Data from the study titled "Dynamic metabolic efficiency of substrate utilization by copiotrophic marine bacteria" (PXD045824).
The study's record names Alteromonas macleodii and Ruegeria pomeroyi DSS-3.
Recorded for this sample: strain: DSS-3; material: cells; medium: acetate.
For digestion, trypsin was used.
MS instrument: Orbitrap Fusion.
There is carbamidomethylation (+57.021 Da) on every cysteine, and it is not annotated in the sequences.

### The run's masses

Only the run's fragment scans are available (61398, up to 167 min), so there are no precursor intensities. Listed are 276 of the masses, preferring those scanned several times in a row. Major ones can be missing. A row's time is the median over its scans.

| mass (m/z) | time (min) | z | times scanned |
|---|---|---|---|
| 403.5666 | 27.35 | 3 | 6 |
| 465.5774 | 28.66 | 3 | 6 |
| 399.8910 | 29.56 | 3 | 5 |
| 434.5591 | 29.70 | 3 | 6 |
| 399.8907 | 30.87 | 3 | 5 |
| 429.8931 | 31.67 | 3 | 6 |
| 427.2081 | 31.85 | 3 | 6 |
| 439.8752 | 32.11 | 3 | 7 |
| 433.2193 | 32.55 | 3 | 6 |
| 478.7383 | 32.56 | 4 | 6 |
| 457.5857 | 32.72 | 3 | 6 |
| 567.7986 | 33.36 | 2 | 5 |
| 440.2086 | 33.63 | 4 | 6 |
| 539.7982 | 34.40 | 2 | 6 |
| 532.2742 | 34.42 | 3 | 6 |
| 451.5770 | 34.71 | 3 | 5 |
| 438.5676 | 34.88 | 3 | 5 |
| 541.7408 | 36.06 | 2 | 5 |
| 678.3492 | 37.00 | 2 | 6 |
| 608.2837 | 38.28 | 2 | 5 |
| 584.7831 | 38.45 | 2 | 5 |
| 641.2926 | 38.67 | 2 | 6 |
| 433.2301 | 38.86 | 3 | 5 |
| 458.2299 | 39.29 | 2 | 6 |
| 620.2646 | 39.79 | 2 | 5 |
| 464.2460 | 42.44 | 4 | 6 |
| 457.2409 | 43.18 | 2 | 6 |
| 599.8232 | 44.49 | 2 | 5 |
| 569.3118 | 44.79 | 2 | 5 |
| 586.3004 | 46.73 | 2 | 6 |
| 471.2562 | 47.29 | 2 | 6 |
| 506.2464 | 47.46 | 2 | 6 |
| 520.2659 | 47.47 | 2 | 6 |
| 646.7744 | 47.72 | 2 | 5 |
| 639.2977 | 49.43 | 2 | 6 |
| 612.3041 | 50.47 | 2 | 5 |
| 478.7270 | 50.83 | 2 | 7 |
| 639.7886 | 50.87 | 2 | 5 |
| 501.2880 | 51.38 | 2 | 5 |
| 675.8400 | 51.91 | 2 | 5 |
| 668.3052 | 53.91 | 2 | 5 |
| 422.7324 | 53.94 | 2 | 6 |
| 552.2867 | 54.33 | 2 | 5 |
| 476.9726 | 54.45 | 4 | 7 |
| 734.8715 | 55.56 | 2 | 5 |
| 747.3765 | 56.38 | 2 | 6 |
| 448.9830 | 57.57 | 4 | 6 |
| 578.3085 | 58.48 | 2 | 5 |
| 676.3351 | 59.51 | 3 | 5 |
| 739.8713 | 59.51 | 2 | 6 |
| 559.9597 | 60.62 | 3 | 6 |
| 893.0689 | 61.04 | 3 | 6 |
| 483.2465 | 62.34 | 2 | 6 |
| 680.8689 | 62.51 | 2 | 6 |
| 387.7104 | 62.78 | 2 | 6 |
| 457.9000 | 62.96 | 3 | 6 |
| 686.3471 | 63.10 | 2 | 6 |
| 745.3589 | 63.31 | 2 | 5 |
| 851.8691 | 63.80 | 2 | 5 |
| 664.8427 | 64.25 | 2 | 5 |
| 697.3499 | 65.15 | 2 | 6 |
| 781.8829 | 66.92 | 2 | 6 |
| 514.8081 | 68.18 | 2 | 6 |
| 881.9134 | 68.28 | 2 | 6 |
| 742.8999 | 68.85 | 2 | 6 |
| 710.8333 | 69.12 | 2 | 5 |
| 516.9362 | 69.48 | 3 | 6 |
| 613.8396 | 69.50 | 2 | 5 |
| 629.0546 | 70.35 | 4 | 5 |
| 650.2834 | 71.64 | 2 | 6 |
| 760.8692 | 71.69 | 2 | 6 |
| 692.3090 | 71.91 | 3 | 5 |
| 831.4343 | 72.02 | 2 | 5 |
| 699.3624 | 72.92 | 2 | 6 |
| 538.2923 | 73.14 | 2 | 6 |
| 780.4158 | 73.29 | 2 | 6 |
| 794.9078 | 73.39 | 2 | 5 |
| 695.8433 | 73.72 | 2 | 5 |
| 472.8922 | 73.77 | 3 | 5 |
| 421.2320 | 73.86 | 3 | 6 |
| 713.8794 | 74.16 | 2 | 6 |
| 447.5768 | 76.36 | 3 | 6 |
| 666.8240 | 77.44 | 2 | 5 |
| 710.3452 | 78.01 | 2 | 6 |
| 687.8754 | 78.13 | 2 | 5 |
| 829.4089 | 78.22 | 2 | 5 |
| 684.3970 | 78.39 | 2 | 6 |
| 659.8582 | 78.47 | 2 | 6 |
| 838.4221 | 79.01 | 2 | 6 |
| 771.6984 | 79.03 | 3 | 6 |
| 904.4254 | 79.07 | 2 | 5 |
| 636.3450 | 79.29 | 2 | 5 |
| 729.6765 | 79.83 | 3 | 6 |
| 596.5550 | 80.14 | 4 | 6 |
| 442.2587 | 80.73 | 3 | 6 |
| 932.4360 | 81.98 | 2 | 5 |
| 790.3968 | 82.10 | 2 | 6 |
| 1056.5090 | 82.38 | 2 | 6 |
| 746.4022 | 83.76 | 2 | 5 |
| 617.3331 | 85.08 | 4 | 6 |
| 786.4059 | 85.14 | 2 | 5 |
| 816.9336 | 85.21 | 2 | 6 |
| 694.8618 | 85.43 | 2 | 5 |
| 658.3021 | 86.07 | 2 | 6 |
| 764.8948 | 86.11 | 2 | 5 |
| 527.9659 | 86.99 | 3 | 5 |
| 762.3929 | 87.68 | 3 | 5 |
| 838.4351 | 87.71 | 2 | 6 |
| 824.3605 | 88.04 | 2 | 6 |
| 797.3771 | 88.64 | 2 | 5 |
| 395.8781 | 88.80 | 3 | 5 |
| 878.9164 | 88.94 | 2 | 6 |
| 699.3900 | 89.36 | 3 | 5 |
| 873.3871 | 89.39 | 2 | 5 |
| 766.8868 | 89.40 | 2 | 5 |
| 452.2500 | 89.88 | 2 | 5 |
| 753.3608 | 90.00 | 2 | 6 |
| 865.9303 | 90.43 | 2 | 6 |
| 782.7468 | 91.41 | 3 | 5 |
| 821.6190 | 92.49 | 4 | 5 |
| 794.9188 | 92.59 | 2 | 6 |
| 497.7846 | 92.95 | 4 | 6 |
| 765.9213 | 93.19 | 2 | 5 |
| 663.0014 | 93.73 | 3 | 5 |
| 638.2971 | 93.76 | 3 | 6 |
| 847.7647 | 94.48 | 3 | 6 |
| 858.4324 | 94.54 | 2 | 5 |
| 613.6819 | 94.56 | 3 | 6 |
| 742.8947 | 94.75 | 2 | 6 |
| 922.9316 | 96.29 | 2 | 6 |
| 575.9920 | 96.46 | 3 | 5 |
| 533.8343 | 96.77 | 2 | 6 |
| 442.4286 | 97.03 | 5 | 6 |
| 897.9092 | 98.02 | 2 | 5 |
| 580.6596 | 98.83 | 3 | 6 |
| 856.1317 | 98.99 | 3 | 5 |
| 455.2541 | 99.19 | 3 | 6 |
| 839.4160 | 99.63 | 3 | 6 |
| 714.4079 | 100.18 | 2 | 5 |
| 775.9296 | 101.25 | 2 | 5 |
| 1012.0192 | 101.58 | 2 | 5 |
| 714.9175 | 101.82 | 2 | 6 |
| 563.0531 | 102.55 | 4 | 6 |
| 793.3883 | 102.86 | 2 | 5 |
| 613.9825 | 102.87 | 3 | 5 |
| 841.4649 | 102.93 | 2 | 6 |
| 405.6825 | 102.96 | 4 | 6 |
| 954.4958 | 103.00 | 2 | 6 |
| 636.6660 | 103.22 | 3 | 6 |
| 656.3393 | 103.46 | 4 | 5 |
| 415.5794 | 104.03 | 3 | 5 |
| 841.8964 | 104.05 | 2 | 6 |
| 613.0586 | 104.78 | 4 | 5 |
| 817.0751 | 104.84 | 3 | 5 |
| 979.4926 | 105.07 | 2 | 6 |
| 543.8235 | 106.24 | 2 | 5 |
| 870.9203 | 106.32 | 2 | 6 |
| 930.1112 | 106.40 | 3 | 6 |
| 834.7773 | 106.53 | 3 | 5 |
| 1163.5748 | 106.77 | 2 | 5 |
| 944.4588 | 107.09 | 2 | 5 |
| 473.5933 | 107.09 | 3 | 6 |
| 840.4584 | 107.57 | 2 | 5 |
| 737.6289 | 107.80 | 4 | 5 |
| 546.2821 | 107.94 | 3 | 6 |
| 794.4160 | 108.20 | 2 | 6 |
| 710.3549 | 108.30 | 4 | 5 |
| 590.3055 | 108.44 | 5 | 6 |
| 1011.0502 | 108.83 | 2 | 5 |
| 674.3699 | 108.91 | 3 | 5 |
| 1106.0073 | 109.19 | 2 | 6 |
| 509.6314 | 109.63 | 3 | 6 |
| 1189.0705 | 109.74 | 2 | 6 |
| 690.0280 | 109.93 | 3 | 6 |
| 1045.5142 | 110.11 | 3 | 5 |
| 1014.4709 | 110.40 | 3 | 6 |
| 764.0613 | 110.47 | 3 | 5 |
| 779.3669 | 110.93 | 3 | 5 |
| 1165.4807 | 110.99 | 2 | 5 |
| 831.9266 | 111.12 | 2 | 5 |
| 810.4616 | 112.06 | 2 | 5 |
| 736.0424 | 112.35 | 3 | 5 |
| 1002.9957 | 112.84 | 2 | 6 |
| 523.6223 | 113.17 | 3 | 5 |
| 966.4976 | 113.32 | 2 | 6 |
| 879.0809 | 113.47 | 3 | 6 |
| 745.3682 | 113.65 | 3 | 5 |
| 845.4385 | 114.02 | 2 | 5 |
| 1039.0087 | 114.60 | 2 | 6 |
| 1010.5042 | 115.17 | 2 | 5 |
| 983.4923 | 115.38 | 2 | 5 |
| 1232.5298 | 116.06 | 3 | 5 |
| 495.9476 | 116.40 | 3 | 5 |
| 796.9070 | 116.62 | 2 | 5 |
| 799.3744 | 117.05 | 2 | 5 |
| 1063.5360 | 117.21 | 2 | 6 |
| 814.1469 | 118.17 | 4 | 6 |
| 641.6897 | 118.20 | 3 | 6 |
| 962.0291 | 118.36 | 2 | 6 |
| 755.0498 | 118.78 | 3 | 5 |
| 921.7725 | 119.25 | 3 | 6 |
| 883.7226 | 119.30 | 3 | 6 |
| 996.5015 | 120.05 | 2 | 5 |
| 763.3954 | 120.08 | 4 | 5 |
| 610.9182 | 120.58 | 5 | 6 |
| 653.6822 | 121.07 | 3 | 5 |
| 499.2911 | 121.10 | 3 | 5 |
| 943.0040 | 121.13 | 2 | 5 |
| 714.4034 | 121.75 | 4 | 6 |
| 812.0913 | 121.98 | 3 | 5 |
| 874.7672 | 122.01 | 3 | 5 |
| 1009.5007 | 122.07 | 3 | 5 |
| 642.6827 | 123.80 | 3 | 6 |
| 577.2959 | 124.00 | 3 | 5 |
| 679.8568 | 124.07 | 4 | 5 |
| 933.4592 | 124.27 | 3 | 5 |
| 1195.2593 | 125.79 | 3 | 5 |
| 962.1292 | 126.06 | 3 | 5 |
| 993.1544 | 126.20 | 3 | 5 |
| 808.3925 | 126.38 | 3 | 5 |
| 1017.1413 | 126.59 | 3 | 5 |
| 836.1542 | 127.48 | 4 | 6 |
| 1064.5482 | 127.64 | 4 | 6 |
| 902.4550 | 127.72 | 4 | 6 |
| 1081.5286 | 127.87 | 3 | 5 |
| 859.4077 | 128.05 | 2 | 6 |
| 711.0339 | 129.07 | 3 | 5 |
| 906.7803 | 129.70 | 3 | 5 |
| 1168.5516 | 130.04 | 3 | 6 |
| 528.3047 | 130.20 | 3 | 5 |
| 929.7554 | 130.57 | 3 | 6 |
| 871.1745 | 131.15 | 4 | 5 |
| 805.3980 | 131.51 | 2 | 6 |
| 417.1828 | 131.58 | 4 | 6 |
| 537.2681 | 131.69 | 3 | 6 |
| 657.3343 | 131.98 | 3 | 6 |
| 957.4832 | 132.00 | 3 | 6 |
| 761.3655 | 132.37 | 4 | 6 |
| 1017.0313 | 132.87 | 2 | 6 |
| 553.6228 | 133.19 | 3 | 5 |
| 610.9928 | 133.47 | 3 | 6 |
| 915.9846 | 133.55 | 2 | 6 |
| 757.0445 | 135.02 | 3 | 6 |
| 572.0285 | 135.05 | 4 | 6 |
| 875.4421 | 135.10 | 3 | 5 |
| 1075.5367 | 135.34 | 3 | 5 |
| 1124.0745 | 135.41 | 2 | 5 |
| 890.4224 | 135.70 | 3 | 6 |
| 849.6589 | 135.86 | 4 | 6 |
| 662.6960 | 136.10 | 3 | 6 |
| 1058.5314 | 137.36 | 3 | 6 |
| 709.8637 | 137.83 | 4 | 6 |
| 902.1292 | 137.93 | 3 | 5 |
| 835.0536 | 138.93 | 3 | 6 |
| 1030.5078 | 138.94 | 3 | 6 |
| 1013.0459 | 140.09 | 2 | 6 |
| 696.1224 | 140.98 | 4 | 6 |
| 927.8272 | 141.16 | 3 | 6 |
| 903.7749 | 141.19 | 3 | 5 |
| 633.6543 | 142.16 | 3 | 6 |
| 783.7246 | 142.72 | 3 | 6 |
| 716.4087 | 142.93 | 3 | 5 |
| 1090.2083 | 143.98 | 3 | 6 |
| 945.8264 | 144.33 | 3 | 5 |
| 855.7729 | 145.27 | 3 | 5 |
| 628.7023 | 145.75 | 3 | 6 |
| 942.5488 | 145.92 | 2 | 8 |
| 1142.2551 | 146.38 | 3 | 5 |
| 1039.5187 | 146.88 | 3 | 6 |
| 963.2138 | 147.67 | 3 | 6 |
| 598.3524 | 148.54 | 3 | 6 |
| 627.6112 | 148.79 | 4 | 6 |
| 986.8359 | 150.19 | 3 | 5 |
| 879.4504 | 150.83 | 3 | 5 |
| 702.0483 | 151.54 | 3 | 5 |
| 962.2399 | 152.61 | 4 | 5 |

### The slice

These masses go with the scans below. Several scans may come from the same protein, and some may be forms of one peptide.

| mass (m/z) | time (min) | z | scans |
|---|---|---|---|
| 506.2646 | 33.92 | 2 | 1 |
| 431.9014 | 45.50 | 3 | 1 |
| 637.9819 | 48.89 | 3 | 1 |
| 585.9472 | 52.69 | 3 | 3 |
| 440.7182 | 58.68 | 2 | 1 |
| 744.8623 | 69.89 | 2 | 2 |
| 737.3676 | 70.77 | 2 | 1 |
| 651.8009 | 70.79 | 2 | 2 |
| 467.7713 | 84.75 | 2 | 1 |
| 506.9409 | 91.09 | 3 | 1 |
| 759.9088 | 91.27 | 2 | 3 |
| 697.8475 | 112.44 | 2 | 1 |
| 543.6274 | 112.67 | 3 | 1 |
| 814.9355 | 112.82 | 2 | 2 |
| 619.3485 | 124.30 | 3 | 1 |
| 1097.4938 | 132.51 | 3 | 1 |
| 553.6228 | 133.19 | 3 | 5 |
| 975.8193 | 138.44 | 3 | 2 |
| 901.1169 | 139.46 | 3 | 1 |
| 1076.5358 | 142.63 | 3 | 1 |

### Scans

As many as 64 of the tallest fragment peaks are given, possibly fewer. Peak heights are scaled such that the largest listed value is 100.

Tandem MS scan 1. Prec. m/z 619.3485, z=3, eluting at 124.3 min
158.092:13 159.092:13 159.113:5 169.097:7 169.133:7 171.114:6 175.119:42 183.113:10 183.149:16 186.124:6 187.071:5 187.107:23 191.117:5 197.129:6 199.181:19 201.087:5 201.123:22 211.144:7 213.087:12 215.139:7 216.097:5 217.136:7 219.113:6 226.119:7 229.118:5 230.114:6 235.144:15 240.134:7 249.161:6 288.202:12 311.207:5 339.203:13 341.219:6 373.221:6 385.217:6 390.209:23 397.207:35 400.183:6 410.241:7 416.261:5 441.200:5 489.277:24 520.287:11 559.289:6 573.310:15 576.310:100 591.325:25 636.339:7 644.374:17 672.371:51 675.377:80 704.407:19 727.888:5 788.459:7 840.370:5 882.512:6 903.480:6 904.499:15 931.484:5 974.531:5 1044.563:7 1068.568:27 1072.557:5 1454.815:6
Annotation: 158.092 = y1-NH3+ | 159.113 = VS-CO internal | 169.097 = b2+ | 169.133 = VP-CO internal | 171.114 = GI internal | 175.119 = y1+ | 183.149 = PL-CO internal | 187.071 = AD internal | 187.107 = VS internal | 197.129 = VP internal | 201.123 = DI-CO internal | 211.144 = PL internal | 216.097 = SQ internal | 226.119 = PAG internal | 229.118 = DI internal | 240.134 = b3+ | 339.203 = PAGI internal | 390.209 = y3+ | 397.207 = PLAD internal | 410.241 = b5+ | 489.277 = y4+ | 559.289 = y5-NH3+ | 573.310 = b6+ | 576.310 = y5+ | 644.374 = a7+ | 672.371 = b7+ | 675.377 = y6+ | 788.459 = y7+ | 882.512 = b9+ | 903.480 = y8+ | 974.531 = y9+ | 1068.568 = b11+
Assignment: APAGIYVPLADIVSVSQR
How sure: 0.99

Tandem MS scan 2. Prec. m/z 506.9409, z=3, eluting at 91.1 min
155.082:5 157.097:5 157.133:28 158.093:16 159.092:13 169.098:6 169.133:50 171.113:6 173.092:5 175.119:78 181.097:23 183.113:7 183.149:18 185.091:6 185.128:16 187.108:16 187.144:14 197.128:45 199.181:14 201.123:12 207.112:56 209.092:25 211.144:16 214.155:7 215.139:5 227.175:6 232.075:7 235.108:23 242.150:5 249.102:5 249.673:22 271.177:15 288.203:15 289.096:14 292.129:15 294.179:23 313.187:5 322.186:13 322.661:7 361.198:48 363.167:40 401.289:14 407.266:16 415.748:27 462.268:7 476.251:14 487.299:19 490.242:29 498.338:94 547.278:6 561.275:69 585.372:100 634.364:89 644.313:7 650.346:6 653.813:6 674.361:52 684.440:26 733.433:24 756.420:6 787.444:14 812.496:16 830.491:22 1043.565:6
Annotation: 158.093 = y1-NH3+ | 175.119 = y1+ | 207.112 = a2+ | 235.108 = b2+ | 249.673 = y4++ | 271.177 = y2-NH3+ | 288.203 = y2+ | 313.187 = QIA internal | 363.167 = b3+ | 401.289 = y3+ | 476.251 = b4+ | 498.338 = y4+ | 585.372 = y5+ | 684.440 = y6+ | 812.496 = y7+ | 1043.565 = y9+
Assignment: AYQIACQVSPILR
How sure: 0.99
Likely also present: LAPVFGAALR (2+, m/z 507.81): 185.128 = b2+ | 487.299 = y5+ | 634.364 = y6+ | 733.433 = y7+ | 830.491 = y8+

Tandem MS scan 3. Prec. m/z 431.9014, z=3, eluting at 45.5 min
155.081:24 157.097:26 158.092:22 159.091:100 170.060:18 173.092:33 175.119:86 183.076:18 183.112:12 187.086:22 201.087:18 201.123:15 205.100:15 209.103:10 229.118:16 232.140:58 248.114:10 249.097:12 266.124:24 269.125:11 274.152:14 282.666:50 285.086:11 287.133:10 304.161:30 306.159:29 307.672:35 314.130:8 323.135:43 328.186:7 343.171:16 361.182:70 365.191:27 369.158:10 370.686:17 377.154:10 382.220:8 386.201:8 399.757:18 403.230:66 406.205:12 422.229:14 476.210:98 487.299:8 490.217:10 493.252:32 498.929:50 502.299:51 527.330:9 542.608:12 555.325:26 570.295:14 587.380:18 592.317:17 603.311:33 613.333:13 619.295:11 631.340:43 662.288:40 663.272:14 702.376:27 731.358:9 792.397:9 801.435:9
Annotation: 158.092 = y1-NH3+ | 175.119 = y1+ | 287.133 = y2-NH3+ | 304.161 = y2+ | 328.186 = EVV internal | 365.191 = b3+ | 386.201 = y3-NH3+ | 403.230 = y3+ | 493.252 = b4+ | 502.299 = y4+ | 592.317 = b5+ | 613.333 = y5-H2O+ | 631.340 = y5+ | 702.376 = y6+ | 792.397 = b7+
Assignment: VQHQVAEVVER
How sure: 0.99

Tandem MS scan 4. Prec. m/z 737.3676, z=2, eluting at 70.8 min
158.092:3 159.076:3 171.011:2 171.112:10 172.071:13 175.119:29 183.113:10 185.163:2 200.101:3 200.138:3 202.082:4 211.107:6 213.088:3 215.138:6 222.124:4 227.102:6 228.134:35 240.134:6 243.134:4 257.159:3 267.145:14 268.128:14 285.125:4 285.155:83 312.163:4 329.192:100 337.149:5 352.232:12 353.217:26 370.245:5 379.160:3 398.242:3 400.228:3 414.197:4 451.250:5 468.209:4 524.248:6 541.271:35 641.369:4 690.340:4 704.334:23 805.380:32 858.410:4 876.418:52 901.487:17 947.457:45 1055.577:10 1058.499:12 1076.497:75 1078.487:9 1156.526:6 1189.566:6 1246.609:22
Annotation: 158.092 = y1-NH3+ | 171.112 = GI internal | 172.071 = NG internal | 175.119 = y1+ | 200.138 = a2+ | 211.107 = b2-NH3+ | 213.088 = PD internal | 215.138 = IE-CO internal | 228.134 = b2+ | 243.134 = IE internal | 257.159 = a3+ | 267.145 = b3-H2O+ | 268.128 = b3-NH3+ | 285.155 = b3+ | 312.163 = y3-NH3+ | 329.192 = y3+ | 370.245 = a4+ | 398.242 = b4+ | 414.197 = NGIE internal | 524.248 = y5-NH3+ | 541.271 = y5+ | 704.334 = y6+ | 805.380 = y7+ | 858.410 = y8-H2O+ | 876.418 = y8+ | 947.457 = y9+ | 1076.497 = y10+ | 1246.609 = y12+
Assignment: LNGIEAATYPDGPR
How sure: 0.99

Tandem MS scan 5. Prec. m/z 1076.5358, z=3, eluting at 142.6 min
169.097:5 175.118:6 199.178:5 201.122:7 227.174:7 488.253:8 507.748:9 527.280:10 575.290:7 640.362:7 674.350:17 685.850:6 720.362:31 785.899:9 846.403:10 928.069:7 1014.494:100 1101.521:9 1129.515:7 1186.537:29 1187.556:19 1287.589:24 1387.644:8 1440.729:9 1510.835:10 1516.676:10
Annotation: 169.097 = PA internal | 175.118 = y1+ | 199.178 = a2+ | 201.122 = IS internal | 227.174 = b2+ | 488.253 = y5+ | 507.748 = y11++ | 527.280 = b5+ | 575.290 = y6+ | 640.362 = b6+ | 674.350 = y7+ | 846.403 = y9+ | 1014.494 = y11+ | 1101.521 = b10+ | 1129.515 = y12+ | 1186.537 = y13+ | 1287.589 = y14+
Assignment: LIANDISMNEIATAIAAEVTGDPAGDVSGANAR
How sure: 0.90

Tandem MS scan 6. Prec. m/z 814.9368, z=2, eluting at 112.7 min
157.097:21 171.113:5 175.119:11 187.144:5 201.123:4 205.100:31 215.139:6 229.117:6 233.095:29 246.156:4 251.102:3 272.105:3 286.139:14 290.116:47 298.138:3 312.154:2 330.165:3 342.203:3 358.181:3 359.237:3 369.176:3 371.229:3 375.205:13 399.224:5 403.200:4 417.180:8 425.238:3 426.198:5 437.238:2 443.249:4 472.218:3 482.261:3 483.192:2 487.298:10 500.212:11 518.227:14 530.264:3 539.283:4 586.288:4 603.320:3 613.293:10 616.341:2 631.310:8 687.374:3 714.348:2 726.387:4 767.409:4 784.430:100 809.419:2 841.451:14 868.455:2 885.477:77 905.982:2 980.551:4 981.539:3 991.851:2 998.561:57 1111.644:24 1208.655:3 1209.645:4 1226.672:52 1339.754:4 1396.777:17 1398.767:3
Annotation: 171.113 = GI internal | 175.119 = y1+ | 187.144 = LT-CO internal | 201.123 = ID-CO internal | 205.100 = a2+ | 215.139 = LT internal | 229.117 = ID internal | 233.095 = b2+ | 246.156 = y2+ | 272.105 = b3-H2O+ | 286.139 = GID internal | 290.116 = b3+ | 298.138 = PAE internal | 342.203 = IDL internal | 359.237 = y3+ | 375.205 = a4+ | 399.224 = GIDL internal | 403.200 = b4+ | 417.180 = MGID internal | 426.198 = PAEQ internal | 443.249 = DLLT internal | 487.298 = y4+ | 500.212 = b5-H2O+ | 518.227 = b5+ | 539.283 = PAEQI internal | 603.320 = a6+ | 616.341 = y5+ | 631.310 = b6+ | 687.374 = y6+ | 726.387 = b7-H2O+ | 767.409 = y7-NH3+ | 784.430 = y7+ | 868.455 = y8-NH3+ | 885.477 = y8+ | 980.551 = y9-H2O+ | 981.539 = y9-NH3+ | 998.561 = y9+ | 1111.644 = y10+ | 1208.655 = y11-H2O+ | 1209.645 = y11-NH3+ | 1226.672 = y11+ | 1339.754 = y12+ | 1396.777 = y13+
Assignment: TMGIDLLTPAEQIAR
How sure: 0.99

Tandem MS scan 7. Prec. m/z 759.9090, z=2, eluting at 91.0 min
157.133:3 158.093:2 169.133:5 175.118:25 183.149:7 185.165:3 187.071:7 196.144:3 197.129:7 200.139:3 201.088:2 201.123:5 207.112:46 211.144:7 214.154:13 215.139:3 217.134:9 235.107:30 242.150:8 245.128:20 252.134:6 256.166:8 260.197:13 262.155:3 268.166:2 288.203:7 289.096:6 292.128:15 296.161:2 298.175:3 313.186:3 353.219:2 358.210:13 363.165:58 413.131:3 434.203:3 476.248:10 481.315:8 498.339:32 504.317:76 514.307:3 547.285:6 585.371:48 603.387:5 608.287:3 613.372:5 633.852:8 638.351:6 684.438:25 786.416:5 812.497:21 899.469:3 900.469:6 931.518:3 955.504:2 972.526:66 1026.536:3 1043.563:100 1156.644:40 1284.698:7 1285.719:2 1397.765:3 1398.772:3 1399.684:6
Same neutral mass as scan 2, in a different charge state and at about the same time. Shared peaks include scan 2's b4+, y1+, y2+, y4+, y5+, y6+, y7+ and y9+.
Annotation: 158.093 = y1-NH3+ | 175.118 = y1+ | 183.149 = PI-CO internal | 207.112 = a2+ | 211.144 = PI internal | 214.154 = QI-CO internal | 235.107 = b2+ | 242.150 = QI internal | 288.203 = y2+ | 289.096 = CQ internal | 292.128 = YQ internal | 298.175 = SPI internal | 313.186 = QIA internal | 363.165 = b3+ | 476.248 = b4+ | 481.315 = y4-NH3+ | 498.339 = y4+ | 547.285 = b5+ | 585.371 = y5+ | 633.852 = y11-H2O++ | 684.438 = y6+ | 812.497 = y7+ | 955.504 = y8-NH3+ | 972.526 = y8+ | 1026.536 = y9-NH3+ | 1043.563 = y9+ | 1156.644 = y10+ | 1284.698 = y11+
Assignment: AYQIACQVSPILR
How sure: 0.99

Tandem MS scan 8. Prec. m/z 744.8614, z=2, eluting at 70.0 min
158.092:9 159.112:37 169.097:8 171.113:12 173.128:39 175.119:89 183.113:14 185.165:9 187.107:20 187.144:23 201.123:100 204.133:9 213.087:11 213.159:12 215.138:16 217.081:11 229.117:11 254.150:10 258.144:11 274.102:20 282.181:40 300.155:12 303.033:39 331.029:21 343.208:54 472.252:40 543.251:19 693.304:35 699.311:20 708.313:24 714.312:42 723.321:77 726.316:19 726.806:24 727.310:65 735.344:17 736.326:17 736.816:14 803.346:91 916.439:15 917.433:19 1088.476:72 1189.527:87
Annotation: 158.092 = y1-NH3+ | 159.112 = SV-CO internal | 169.097 = PA internal | 173.128 = a2+ | 175.119 = y1+ | 183.113 = b2-H2O+ | 187.107 = SV internal | 201.123 = b2+ | 217.081 = SE internal | 229.117 = DI internal | 258.144 = VTG internal | 274.102 = TGD internal | 282.181 = b3-H2O+ | 343.208 = y3+ | 472.252 = y4+ | 803.346 = y7+ | 916.439 = y8+ | 1088.476 = y10+ | 1189.527 = y11+
Assignment: ISVTGDISEDEPAR
How sure: 0.99

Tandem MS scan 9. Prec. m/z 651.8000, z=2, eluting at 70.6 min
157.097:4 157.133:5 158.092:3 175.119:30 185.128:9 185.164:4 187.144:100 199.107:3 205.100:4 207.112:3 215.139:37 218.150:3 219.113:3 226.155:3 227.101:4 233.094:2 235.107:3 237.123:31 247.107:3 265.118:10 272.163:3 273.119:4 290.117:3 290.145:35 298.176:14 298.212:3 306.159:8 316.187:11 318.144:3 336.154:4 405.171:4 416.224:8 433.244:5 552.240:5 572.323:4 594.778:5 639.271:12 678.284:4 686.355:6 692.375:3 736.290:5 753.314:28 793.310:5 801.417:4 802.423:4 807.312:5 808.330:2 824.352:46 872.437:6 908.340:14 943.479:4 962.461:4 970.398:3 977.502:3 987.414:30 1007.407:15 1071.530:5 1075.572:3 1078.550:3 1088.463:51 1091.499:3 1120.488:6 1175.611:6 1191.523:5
Annotation: 158.092 = y1-NH3+ | 175.119 = y1+ | 187.144 = a2+ | 207.112 = YA-CO internal | 215.139 = b2+ | 235.107 = YA internal | 237.123 = TY-CO internal | 247.107 = TY-H2O internal | 265.118 = TY internal | 273.119 = y2-NH3+ | 290.145 = y2+ | 298.176 = b3-H2O+ | 316.187 = b3+ | 318.144 = TYA-H2O internal | 336.154 = TYA internal | 405.171 = y3+ | 552.240 = y4+ | 639.271 = y5+ | 736.290 = y6-NH3+ | 753.314 = y6+ | 824.352 = y7+ | 987.414 = y8+ | 1088.463 = y9+
Assignment: TLTYANSFDDR
How sure: 0.99
Likely also present: KPTGIDAVEFAR (2+, m/z 652.35): 226.155 = b2+ | 692.375 = y6+ | 977.502 = y9+ | 1078.550 = y10+ | 1175.611 = y11+

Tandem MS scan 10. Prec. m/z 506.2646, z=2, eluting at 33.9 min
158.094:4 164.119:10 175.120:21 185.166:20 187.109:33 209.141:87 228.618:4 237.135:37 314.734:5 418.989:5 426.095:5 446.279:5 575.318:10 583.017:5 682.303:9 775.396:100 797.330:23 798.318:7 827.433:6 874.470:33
Annotation: 158.094 = y1-NH3+ | 175.120 = y1+ | 209.141 = a2+ | 237.135 = b2+ | 446.279 = y4+ | 575.318 = y5+ | 775.396 = y7+ | 874.470 = y8+
Assignment: HVAEESIAR
How sure: 0.99

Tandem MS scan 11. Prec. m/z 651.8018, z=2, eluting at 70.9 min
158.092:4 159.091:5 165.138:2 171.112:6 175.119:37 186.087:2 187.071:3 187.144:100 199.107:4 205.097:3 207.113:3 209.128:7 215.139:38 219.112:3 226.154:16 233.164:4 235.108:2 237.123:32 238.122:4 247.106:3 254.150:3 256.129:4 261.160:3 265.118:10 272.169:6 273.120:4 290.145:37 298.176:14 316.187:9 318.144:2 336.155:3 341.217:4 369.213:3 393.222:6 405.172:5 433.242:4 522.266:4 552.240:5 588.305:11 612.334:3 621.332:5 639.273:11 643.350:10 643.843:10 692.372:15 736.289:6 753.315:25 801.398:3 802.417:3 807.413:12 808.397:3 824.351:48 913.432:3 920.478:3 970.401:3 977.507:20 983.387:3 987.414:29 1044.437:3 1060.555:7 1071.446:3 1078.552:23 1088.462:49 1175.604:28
The same precursor as scan 9 and at about the same time. Recurring here: scan 9's y2+, y3+, y4+, y5+, y6+, y7+, y8+ and y9+.
Annotation: 158.092 = y1-NH3+ | 175.119 = y1+ | 186.087 = AN internal | 187.144 = a2+ | 207.113 = YA-CO internal | 215.139 = b2+ | 235.108 = YA internal | 237.123 = TY-CO internal | 247.106 = TY-H2O internal | 265.118 = TY internal | 273.120 = y2-NH3+ | 290.145 = y2+ | 298.176 = b3-H2O+ | 316.187 = b3+ | 318.144 = TYA-H2O internal | 336.155 = TYA internal | 405.172 = y3+ | 552.240 = y4+ | 639.273 = y5+ | 736.289 = y6-NH3+ | 753.315 = y6+ | 824.351 = y7+ | 987.414 = y8+ | 1071.446 = y9-NH3+ | 1088.462 = y9+
Assignment: TLTYANSFDDR
How sure: 0.99
Likely also present: KPTGIDAVEFAR (2+, m/z 652.35): 226.154 = b2+ | 393.222 = y3+ | 522.266 = y4+ | 612.334 = b6+ | 621.332 = y5+ | 692.372 = y6+ | 920.478 = y8+ | 977.507 = y9+ | 1078.552 = y10+ | 1175.604 = y11+

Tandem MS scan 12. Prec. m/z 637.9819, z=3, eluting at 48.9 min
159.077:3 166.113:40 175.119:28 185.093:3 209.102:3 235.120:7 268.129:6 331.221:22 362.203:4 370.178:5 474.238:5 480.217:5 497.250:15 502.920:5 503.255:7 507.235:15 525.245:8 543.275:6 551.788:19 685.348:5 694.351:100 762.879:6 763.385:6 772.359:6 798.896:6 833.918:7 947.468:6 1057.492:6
Annotation: 159.077 = b2+ | 166.113 = y2++ | 175.119 = y1+ | 185.093 = PS internal | 209.102 = AH internal | 235.120 = HP internal | 331.221 = y2+ | 370.178 = b5-H2O+ | 497.250 = a6+ | 503.255 = y8++ | 507.235 = b6-H2O+ | 525.245 = b6+ | 543.275 = y9-NH3++ | 551.788 = y9++ | 685.348 = y12-H2O++ | 694.351 = y12++ | 762.879 = y13++ | 763.385 = y13++ 13C | 833.918 = y15++
Assignment: TGSAAHPSTPPGEIYDRR
How sure: 0.90

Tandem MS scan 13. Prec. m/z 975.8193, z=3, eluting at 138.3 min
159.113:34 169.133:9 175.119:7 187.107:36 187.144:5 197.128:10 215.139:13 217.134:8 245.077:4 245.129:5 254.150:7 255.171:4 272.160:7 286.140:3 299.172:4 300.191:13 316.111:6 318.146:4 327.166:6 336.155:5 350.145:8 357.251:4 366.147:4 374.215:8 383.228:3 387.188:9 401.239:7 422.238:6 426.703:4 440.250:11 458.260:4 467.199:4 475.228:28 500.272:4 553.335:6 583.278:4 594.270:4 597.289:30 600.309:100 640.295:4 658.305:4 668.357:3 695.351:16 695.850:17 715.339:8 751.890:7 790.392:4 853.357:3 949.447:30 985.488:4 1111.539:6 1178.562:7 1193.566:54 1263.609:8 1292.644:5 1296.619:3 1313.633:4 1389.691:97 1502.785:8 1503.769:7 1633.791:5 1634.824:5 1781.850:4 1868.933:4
Annotation: 159.113 = a2+ | 169.133 = PV-CO internal | 175.119 = y1+ | 187.107 = b2+ | 187.144 = LT-CO internal | 197.128 = PV internal | 215.139 = LT internal | 217.134 = PF-CO internal | 245.077 = DE internal | 245.129 = PF internal | 254.150 = LTG-H2O internal | 272.160 = LTG internal | 286.140 = GLD internal | 300.191 = b3+ | 316.111 = DEA internal | 318.146 = TSF-H2O internal | 336.155 = TSF internal | 350.145 = PHD internal | 366.147 = SFM internal | 374.215 = y3+ | 383.228 = b4-H2O+ | 387.188 = TGLD internal | 401.239 = b4+ | 426.703 = y7++ | 440.250 = b5-H2O+ | 458.260 = b5+ | 467.199 = TSFM internal | 475.228 = y8++ | 553.335 = b6-H2O+ | 583.278 = y5-NH3+ | 594.270 = PFPHD internal | 597.289 = y10++ | 600.309 = y5+ | 668.357 = b7-H2O+ | 695.351 = y12++ | 695.850 = y12++ 13C | 715.339 = y6+ | 751.890 = y13++ | 949.447 = y8+ | 1111.539 = y20-H2O++ | 1193.566 = y10+ | 1292.644 = b13+ | 1313.633 = y24++ | 1389.691 = y12+ | 1502.785 = y13+
Assignment: SVLTGLDEAATSFMIPVPFPHDPEAQR
How sure: 0.99

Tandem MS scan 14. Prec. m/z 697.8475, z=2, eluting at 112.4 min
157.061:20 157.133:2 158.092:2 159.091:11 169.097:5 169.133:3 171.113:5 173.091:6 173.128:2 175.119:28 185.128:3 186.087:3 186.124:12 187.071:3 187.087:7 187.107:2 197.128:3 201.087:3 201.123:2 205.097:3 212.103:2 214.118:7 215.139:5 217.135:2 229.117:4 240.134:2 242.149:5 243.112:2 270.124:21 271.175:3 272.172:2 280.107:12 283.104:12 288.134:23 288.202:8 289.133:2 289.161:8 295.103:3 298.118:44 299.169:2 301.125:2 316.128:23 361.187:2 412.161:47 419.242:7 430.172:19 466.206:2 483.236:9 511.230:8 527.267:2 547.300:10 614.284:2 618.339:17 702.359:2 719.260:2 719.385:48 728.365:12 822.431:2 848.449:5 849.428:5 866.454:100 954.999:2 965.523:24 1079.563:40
Annotation: 158.092 = y1-NH3+ | 159.091 = immonium W | 173.091 = TA internal | 175.119 = y1+ | 186.124 = NV-CO internal | 214.118 = NV internal | 271.175 = y2-NH3+ | 288.134 = a2+ | 288.202 = y2+ | 298.118 = b2-H2O+ | 316.128 = b2+ | 361.187 = NVF internal | 412.161 = b3-H2O+ | 419.242 = y3+ | 430.172 = b3+ | 511.230 = b4-H2O+ | 547.300 = y4+ | 618.339 = y5+ | 702.359 = y6-NH3+ | 719.385 = y6+ | 848.449 = y7-H2O+ | 849.428 = y7-NH3+ | 866.454 = y7+ | 965.523 = y8+ | 1079.563 = y9+
Assignment: EWNVFTAQMIR
How sure: 0.99

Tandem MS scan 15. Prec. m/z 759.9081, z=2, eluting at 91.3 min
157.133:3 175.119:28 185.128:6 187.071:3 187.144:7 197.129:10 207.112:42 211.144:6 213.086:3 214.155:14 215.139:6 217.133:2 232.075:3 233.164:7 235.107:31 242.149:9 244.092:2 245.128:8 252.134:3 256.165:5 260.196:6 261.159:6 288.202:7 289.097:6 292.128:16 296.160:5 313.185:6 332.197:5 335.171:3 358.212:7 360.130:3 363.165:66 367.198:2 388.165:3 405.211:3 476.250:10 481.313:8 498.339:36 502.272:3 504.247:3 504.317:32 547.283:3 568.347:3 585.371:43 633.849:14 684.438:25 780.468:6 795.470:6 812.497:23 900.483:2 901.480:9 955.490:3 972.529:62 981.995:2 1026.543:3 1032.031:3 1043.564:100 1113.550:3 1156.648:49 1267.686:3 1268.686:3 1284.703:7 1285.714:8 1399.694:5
Same neutral mass as scan 2, in a different charge state and at about the same time. Shared peaks include that scan's b4+, y1+, y2+, y4+, y5+, y6+, y7+ and y9+.
Annotation: 157.133 = IA-CO internal | 175.119 = y1+ | 185.128 = IA internal | 207.112 = a2+ | 211.144 = PI internal | 214.155 = QI-CO internal | 232.075 = AC internal | 235.107 = b2+ | 242.149 = QI internal | 288.202 = y2+ | 289.097 = CQ internal | 292.128 = YQ internal | 313.185 = QIA internal | 335.171 = a3+ | 360.130 = ACQ internal | 363.165 = b3+ | 388.165 = CQV internal | 405.211 = YQI internal | 476.250 = b4+ | 481.313 = y4-NH3+ | 498.339 = y4+ | 547.283 = b5+ | 568.347 = y5-NH3+ | 585.371 = y5+ | 633.849 = y11-H2O++ | 684.438 = y6+ | 795.470 = y7-NH3+ | 812.497 = y7+ | 972.529 = y8+ | 1026.543 = y9-NH3+ | 1043.564 = y9+ | 1156.648 = y10+ | 1267.686 = y11-NH3+ | 1268.686 = y11-NH3+ 13C | 1284.703 = y11+ | 1285.714 = y11+ 13C
Assignment: AYQIACQVSPILR
How sure: 0.99

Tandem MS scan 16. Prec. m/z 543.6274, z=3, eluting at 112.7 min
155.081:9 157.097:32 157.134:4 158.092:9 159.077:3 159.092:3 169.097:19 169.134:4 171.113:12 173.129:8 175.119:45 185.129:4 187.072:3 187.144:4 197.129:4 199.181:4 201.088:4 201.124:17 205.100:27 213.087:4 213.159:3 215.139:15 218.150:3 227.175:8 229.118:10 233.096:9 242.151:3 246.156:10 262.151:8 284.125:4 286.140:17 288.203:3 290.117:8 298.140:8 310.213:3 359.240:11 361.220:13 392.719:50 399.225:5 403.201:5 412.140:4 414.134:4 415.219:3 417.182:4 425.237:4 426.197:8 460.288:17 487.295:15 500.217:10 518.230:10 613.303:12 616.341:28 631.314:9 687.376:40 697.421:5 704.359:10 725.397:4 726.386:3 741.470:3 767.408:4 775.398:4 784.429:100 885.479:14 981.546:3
The same neutral mass as scan 6, in a different charge state and at about the same time. The peaks in common include that scan's y1+, y2+, y3+, y4+, y5+, y6+, y7+ and y8+.
Annotation: 157.134 = IA-CO internal | 158.092 = y1-NH3+ | 169.097 = PA internal | 171.113 = GI internal | 175.119 = y1+ | 185.129 = IA internal | 187.144 = LT-CO internal | 197.129 = LT-H2O internal | 199.181 = LL-CO internal | 201.088 = AE internal | 201.124 = ID-CO internal | 205.100 = a2+ | 215.139 = LT internal | 227.175 = LL internal | 229.118 = ID internal | 233.096 = b2+ | 242.151 = QI internal | 246.156 = y2+ | 286.140 = GID internal | 290.117 = b3+ | 298.140 = PAE internal | 359.240 = y3+ | 392.719 = y7++ | 399.225 = GIDL internal | 403.201 = b4+ | 417.182 = MGID internal | 426.197 = PAEQ internal | 487.295 = y4+ | 500.217 = b5-H2O+ | 518.230 = b5+ | 613.303 = b6-H2O+ | 616.341 = y5+ | 631.314 = b6+ | 687.376 = y6+ | 726.386 = b7-H2O+ | 767.408 = y7-NH3+ | 784.429 = y7+ | 885.479 = y8+ | 981.546 = y9-NH3+
Assignment: TMGIDLLTPAEQIAR
How sure: 0.99

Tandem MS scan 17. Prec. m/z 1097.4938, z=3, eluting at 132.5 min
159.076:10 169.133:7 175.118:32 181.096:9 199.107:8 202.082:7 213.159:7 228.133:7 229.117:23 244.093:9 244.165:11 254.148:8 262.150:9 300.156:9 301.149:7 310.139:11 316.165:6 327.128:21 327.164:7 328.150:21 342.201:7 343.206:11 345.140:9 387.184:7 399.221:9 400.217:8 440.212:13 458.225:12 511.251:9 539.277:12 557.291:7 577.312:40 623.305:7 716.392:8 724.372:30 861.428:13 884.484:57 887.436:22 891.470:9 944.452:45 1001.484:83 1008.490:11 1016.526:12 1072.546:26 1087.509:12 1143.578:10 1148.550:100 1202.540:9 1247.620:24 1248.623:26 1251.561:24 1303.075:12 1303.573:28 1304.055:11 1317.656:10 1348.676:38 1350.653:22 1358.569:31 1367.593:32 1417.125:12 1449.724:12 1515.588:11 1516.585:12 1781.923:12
Annotation: no assignments
Assignment: not identified

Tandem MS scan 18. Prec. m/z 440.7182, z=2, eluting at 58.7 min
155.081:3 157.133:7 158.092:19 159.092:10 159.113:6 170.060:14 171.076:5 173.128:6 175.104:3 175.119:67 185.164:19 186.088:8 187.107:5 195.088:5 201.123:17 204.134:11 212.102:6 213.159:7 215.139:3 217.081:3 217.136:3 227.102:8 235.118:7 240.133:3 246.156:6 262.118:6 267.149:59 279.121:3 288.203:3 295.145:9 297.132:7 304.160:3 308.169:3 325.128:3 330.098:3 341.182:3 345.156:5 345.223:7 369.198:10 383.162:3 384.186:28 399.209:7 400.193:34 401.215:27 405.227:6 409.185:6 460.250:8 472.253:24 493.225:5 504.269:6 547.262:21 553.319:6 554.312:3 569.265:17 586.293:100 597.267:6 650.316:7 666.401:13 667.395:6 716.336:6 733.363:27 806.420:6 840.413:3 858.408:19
Annotation: 158.092 = y1-NH3+ | 175.119 = y1+ | 186.088 = NA internal | 227.102 = PE internal | 262.118 = FN internal | 267.149 = a2+ | 295.145 = b2+ | 304.160 = y2+ | 384.186 = y3-NH3+ | 401.215 = y3+ | 409.185 = b3+ | 472.253 = y4+ | 569.265 = y5-NH3+ | 586.293 = y5+ | 716.336 = y6-NH3+ | 733.363 = y6+
Assignment: FFNAPER
How sure: 0.99

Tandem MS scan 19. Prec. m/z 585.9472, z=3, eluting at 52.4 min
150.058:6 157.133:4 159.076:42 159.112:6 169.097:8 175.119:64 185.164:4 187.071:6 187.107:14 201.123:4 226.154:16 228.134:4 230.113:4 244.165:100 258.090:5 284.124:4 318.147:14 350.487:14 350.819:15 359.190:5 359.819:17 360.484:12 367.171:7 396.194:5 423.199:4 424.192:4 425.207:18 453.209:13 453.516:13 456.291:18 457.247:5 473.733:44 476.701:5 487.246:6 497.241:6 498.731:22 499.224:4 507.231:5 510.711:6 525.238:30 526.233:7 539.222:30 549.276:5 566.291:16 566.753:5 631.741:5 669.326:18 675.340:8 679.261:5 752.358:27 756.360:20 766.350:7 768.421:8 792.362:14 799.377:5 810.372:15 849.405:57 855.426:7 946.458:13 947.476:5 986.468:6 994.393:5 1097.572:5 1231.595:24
Relative to scan 12, this peptide measures about 156.10 Da lighter. Recurring here: scan 12's b2+, b6+ and y1+. Shifted by that mass, divided by the ion's charge: scan 12's y8++ to 425.207 (y7++ here), y9++ to 473.733 (y8++ here).
Annotation: 159.076 = b2+ | 175.119 = y1+ | 187.071 = GE internal | 230.113 = SAA internal | 284.124 = PGE internal | 367.171 = SAAH internal | 423.199 = HPST internal | 425.207 = y7++ | 453.209 = y3+ | 473.733 = y8++ | 497.241 = a6+ | 507.231 = b6-H2O+ | 525.238 = b6+ | 566.291 = y4+ | 752.358 = y6+ | 792.362 = b9-H2O+ | 799.377 = y15++ | 810.372 = b9+ | 849.405 = y7+ | 946.458 = y8+ | 986.468 = b11-H2O+ | 1231.595 = y11+
Assignment: TGSAAHPSTPPGEIYDR
How sure: 0.99

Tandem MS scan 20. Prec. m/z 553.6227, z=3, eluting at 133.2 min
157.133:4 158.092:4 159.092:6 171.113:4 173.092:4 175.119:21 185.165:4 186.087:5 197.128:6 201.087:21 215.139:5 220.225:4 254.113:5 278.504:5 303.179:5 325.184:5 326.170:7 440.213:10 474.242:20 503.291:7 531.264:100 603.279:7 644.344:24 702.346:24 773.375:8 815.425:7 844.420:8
Annotation: 158.092 = y1-NH3+ | 171.113 = IG internal | 173.092 = AE-CO internal | 175.119 = y1+ | 186.087 = NA internal | 201.087 = AE internal | 303.179 = y3+ | 325.184 = b3+ | 326.170 = PID internal | 440.213 = b4+ | 474.242 = y5+ | 531.264 = y6+ | 603.279 = b5+ | 644.344 = y7+ | 702.346 = b6+ | 773.375 = y8+ | 815.425 = b7+ | 844.420 = y9+
Assignment: NPIDYVLAEIGGNAGR
How sure: 0.99

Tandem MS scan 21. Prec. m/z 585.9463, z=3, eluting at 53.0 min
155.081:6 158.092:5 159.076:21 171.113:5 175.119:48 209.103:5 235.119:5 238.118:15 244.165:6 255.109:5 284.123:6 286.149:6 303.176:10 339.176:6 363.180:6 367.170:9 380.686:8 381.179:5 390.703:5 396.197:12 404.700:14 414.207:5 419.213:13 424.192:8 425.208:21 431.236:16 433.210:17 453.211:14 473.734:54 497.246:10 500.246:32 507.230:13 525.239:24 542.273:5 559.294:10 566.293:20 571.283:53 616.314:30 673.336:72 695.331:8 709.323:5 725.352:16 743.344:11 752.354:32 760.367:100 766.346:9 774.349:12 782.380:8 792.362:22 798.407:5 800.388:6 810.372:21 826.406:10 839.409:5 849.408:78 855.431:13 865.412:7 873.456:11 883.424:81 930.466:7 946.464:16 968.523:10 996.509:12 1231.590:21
Same precursor as scan 19. Shared peaks include scan 19's y3+, y4+, y6+, y7+, y7++, y8+, y8++ and y11+.
Annotation: 158.092 = y1-NH3+ | 159.076 = b2+ | 175.119 = y1+ | 284.123 = PGE internal | 367.170 = SAAH internal | 381.179 = PPGE internal | 425.208 = y7++ | 453.211 = y3+ | 473.734 = y8++ | 497.246 = a6+ | 507.230 = b6-H2O+ | 525.239 = b6+ | 566.293 = y4+ | 695.331 = y5+ | 709.323 = b8+ | 752.354 = y6+ | 782.380 = a9+ | 792.362 = b9-H2O+ | 810.372 = b9+ | 849.408 = y7+ | 946.464 = y8+ | 1231.590 = y11+
Assignment: TGSAAHPSTPPGEIYDR
How sure: 0.99

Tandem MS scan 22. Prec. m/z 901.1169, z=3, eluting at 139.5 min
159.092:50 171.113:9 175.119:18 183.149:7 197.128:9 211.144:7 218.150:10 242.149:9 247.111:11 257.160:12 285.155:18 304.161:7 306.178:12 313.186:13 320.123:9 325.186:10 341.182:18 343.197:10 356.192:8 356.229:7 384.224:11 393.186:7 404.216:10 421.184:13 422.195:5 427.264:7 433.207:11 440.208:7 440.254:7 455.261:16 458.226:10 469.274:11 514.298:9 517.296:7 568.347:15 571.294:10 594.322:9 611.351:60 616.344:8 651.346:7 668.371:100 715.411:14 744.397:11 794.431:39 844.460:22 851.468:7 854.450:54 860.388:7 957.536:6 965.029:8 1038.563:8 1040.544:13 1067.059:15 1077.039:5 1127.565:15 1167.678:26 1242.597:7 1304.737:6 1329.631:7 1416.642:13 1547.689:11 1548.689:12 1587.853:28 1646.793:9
Annotation: 159.092 = immonium W | 171.113 = VA internal | 175.119 = y1+ | 183.149 = PI-CO internal | 211.144 = PI internal | 257.160 = a4+ | 285.155 = b4+ | 304.161 = y2+ | 306.178 = y5++ | 313.186 = GGVV internal | 341.182 = PSGV internal | 356.229 = a5+ | 384.224 = b5+ | 427.264 = a6+ | 455.261 = b6+ | 514.298 = y4+ | 568.347 = b7+ | 571.294 = PSGVVM internal | 594.322 = y5-NH3+ | 611.351 = y5+ | 651.346 = y6-NH3+ | 668.371 = y6+ | 715.411 = b8+ | 854.450 = y7+ | 1127.565 = y9+ | 1242.597 = y10+ | 1329.631 = y11+ | 1416.642 = y12+ | 1547.689 = y13+ | 1548.689 = y13+ 13C
Assignment: AGGVVALFPSGVVMSSDSWWGPPIER
How sure: 0.99
Likely also present: AGLTDLGFDLLPGEHPIIPVMLGEAK (3+, m/z 901.82): 218.150 = y2+ | 242.149 = b3+ | 343.197 = b4+ | 404.216 = y4+ | 458.226 = b5+ | 517.296 = y5+ | 844.460 = y8+ | 957.536 = y9+ | 1167.678 = y11+ | 1304.737 = y12+ | 1587.853 = y15+

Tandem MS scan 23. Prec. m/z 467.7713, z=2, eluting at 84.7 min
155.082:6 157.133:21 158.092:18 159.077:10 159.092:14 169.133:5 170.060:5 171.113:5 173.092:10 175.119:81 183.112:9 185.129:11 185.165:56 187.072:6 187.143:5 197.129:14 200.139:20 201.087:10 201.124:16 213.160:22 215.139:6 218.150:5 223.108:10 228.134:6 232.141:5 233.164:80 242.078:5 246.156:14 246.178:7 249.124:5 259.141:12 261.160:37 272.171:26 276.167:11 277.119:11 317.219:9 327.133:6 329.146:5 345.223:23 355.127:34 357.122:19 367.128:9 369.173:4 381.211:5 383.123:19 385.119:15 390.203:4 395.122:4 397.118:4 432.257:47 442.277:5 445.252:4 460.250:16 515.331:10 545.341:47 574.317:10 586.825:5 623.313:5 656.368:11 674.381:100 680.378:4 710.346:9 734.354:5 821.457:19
Annotation: 158.092 = y1-NH3+ | 171.113 = IG internal | 175.119 = y1+ | 183.112 = VT-H2O internal | 201.124 = VT internal | 233.164 = a2+ | 249.124 = FE-CO internal | 259.141 = y2-NH3+ | 261.160 = b2+ | 276.167 = y2+ | 277.119 = FE internal | 390.203 = b3+ | 432.257 = y4+ | 545.341 = y5+ | 656.368 = y6-H2O+ | 674.381 = y6+ | 821.457 = y7+
Assignment: LFEIGVTR
How sure: 0.99

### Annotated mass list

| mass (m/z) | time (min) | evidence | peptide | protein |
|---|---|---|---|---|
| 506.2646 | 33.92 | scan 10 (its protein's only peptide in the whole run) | HVAEESIAR | hutF (rests on one peptide) |
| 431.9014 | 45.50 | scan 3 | VQHQVAEVVER | Transporter, AcrB/AcrD/AcrF family (Q5LX87) |
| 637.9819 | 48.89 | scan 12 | TGSAAHPSTPPGEIYDRR | Phospholipid/glycerol acyltransferase domain-containing protein (Q5LVI5) |
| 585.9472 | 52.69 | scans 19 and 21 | TGSAAHPSTPPGEIYDR | Phospholipid/glycerol acyltransferase domain-containing protein (Q5LVI5) |
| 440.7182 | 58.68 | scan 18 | FFNAPER | Transporter, AcrB/AcrD/AcrF family (Q5LX87) |
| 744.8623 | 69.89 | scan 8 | ISVTGDISEDEPAR | Transporter, AcrB/AcrD/AcrF family (Q5LX87) |
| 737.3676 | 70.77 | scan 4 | LNGIEAATYPDGPR | Transporter, AcrB/AcrD/AcrF family (Q5LX87) |
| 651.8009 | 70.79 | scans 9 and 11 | TLTYANSFDDR | Phospholipid/glycerol acyltransferase domain-containing protein (Q5LVI5) |
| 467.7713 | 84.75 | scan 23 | LFEIGVTR | Transporter, AcrB/AcrD/AcrF family (Q5LX87) |
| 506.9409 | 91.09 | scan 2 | AYQIACQVSPILR | Phospholipid/glycerol acyltransferase domain-containing protein (Q5LVI5) |
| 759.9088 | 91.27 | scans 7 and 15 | AYQIACQVSPILR | Phospholipid/glycerol acyltransferase domain-containing protein (Q5LVI5) |
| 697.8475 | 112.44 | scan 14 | EWNVFTAQMIR | Phospholipid/glycerol acyltransferase domain-containing protein (Q5LVI5) |
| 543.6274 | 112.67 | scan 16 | TMGIDLLTPAEQIAR | Phospholipid/glycerol acyltransferase domain-containing protein (Q5LVI5) |
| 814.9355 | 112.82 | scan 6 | TMGIDLLTPAEQIAR | Phospholipid/glycerol acyltransferase domain-containing protein (Q5LVI5) |
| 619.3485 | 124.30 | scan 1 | APAGIYVPLADIVSVSQR | Transporter, AcrB/AcrD/AcrF family (Q5LX87) |
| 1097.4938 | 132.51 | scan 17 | no label | - |
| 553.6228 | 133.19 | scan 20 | NPIDYVLAEIGGNAGR | Transporter, AcrB/AcrD/AcrF family (Q5LX87) |
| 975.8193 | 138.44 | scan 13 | SVLTGLDEAATSFMIPVPFPHDPEAQR | Phospholipid/glycerol acyltransferase domain-containing protein (Q5LVI5) |
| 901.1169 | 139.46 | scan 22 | AGGVVALFPSGVVMSSDSWWGPPIER | Phospholipid/glycerol acyltransferase domain-containing protein (Q5LVI5) |
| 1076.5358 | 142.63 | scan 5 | LIANDISMNEIATAIAAEVTGDPAGDVSGANAR | Transporter, AcrB/AcrD/AcrF family (Q5LX87) |

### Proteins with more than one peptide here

- Scans 1, 3, 4, 5, 8, 18, 20 and 23: 8 peptides of Transporter, AcrB/AcrD/AcrF family (SPO0293, Q5LX87). These scans cover residues 170-177, 197-229, 298-308, 558-564, 607-622, 755-768, 793-810 and 825-838 of its 1133 residues.
- Scans 2, 6, 7, 9, 11, 12, 13, 14, 15, 16, 19, 21 and 22: 8 peptides of Phospholipid/glycerol acyltransferase domain-containing protein (SPO0716, Q5LVI5). These scans cover residues 10-38, 82-96, 136-162, 177-213 and 231-243 of its 295 residues.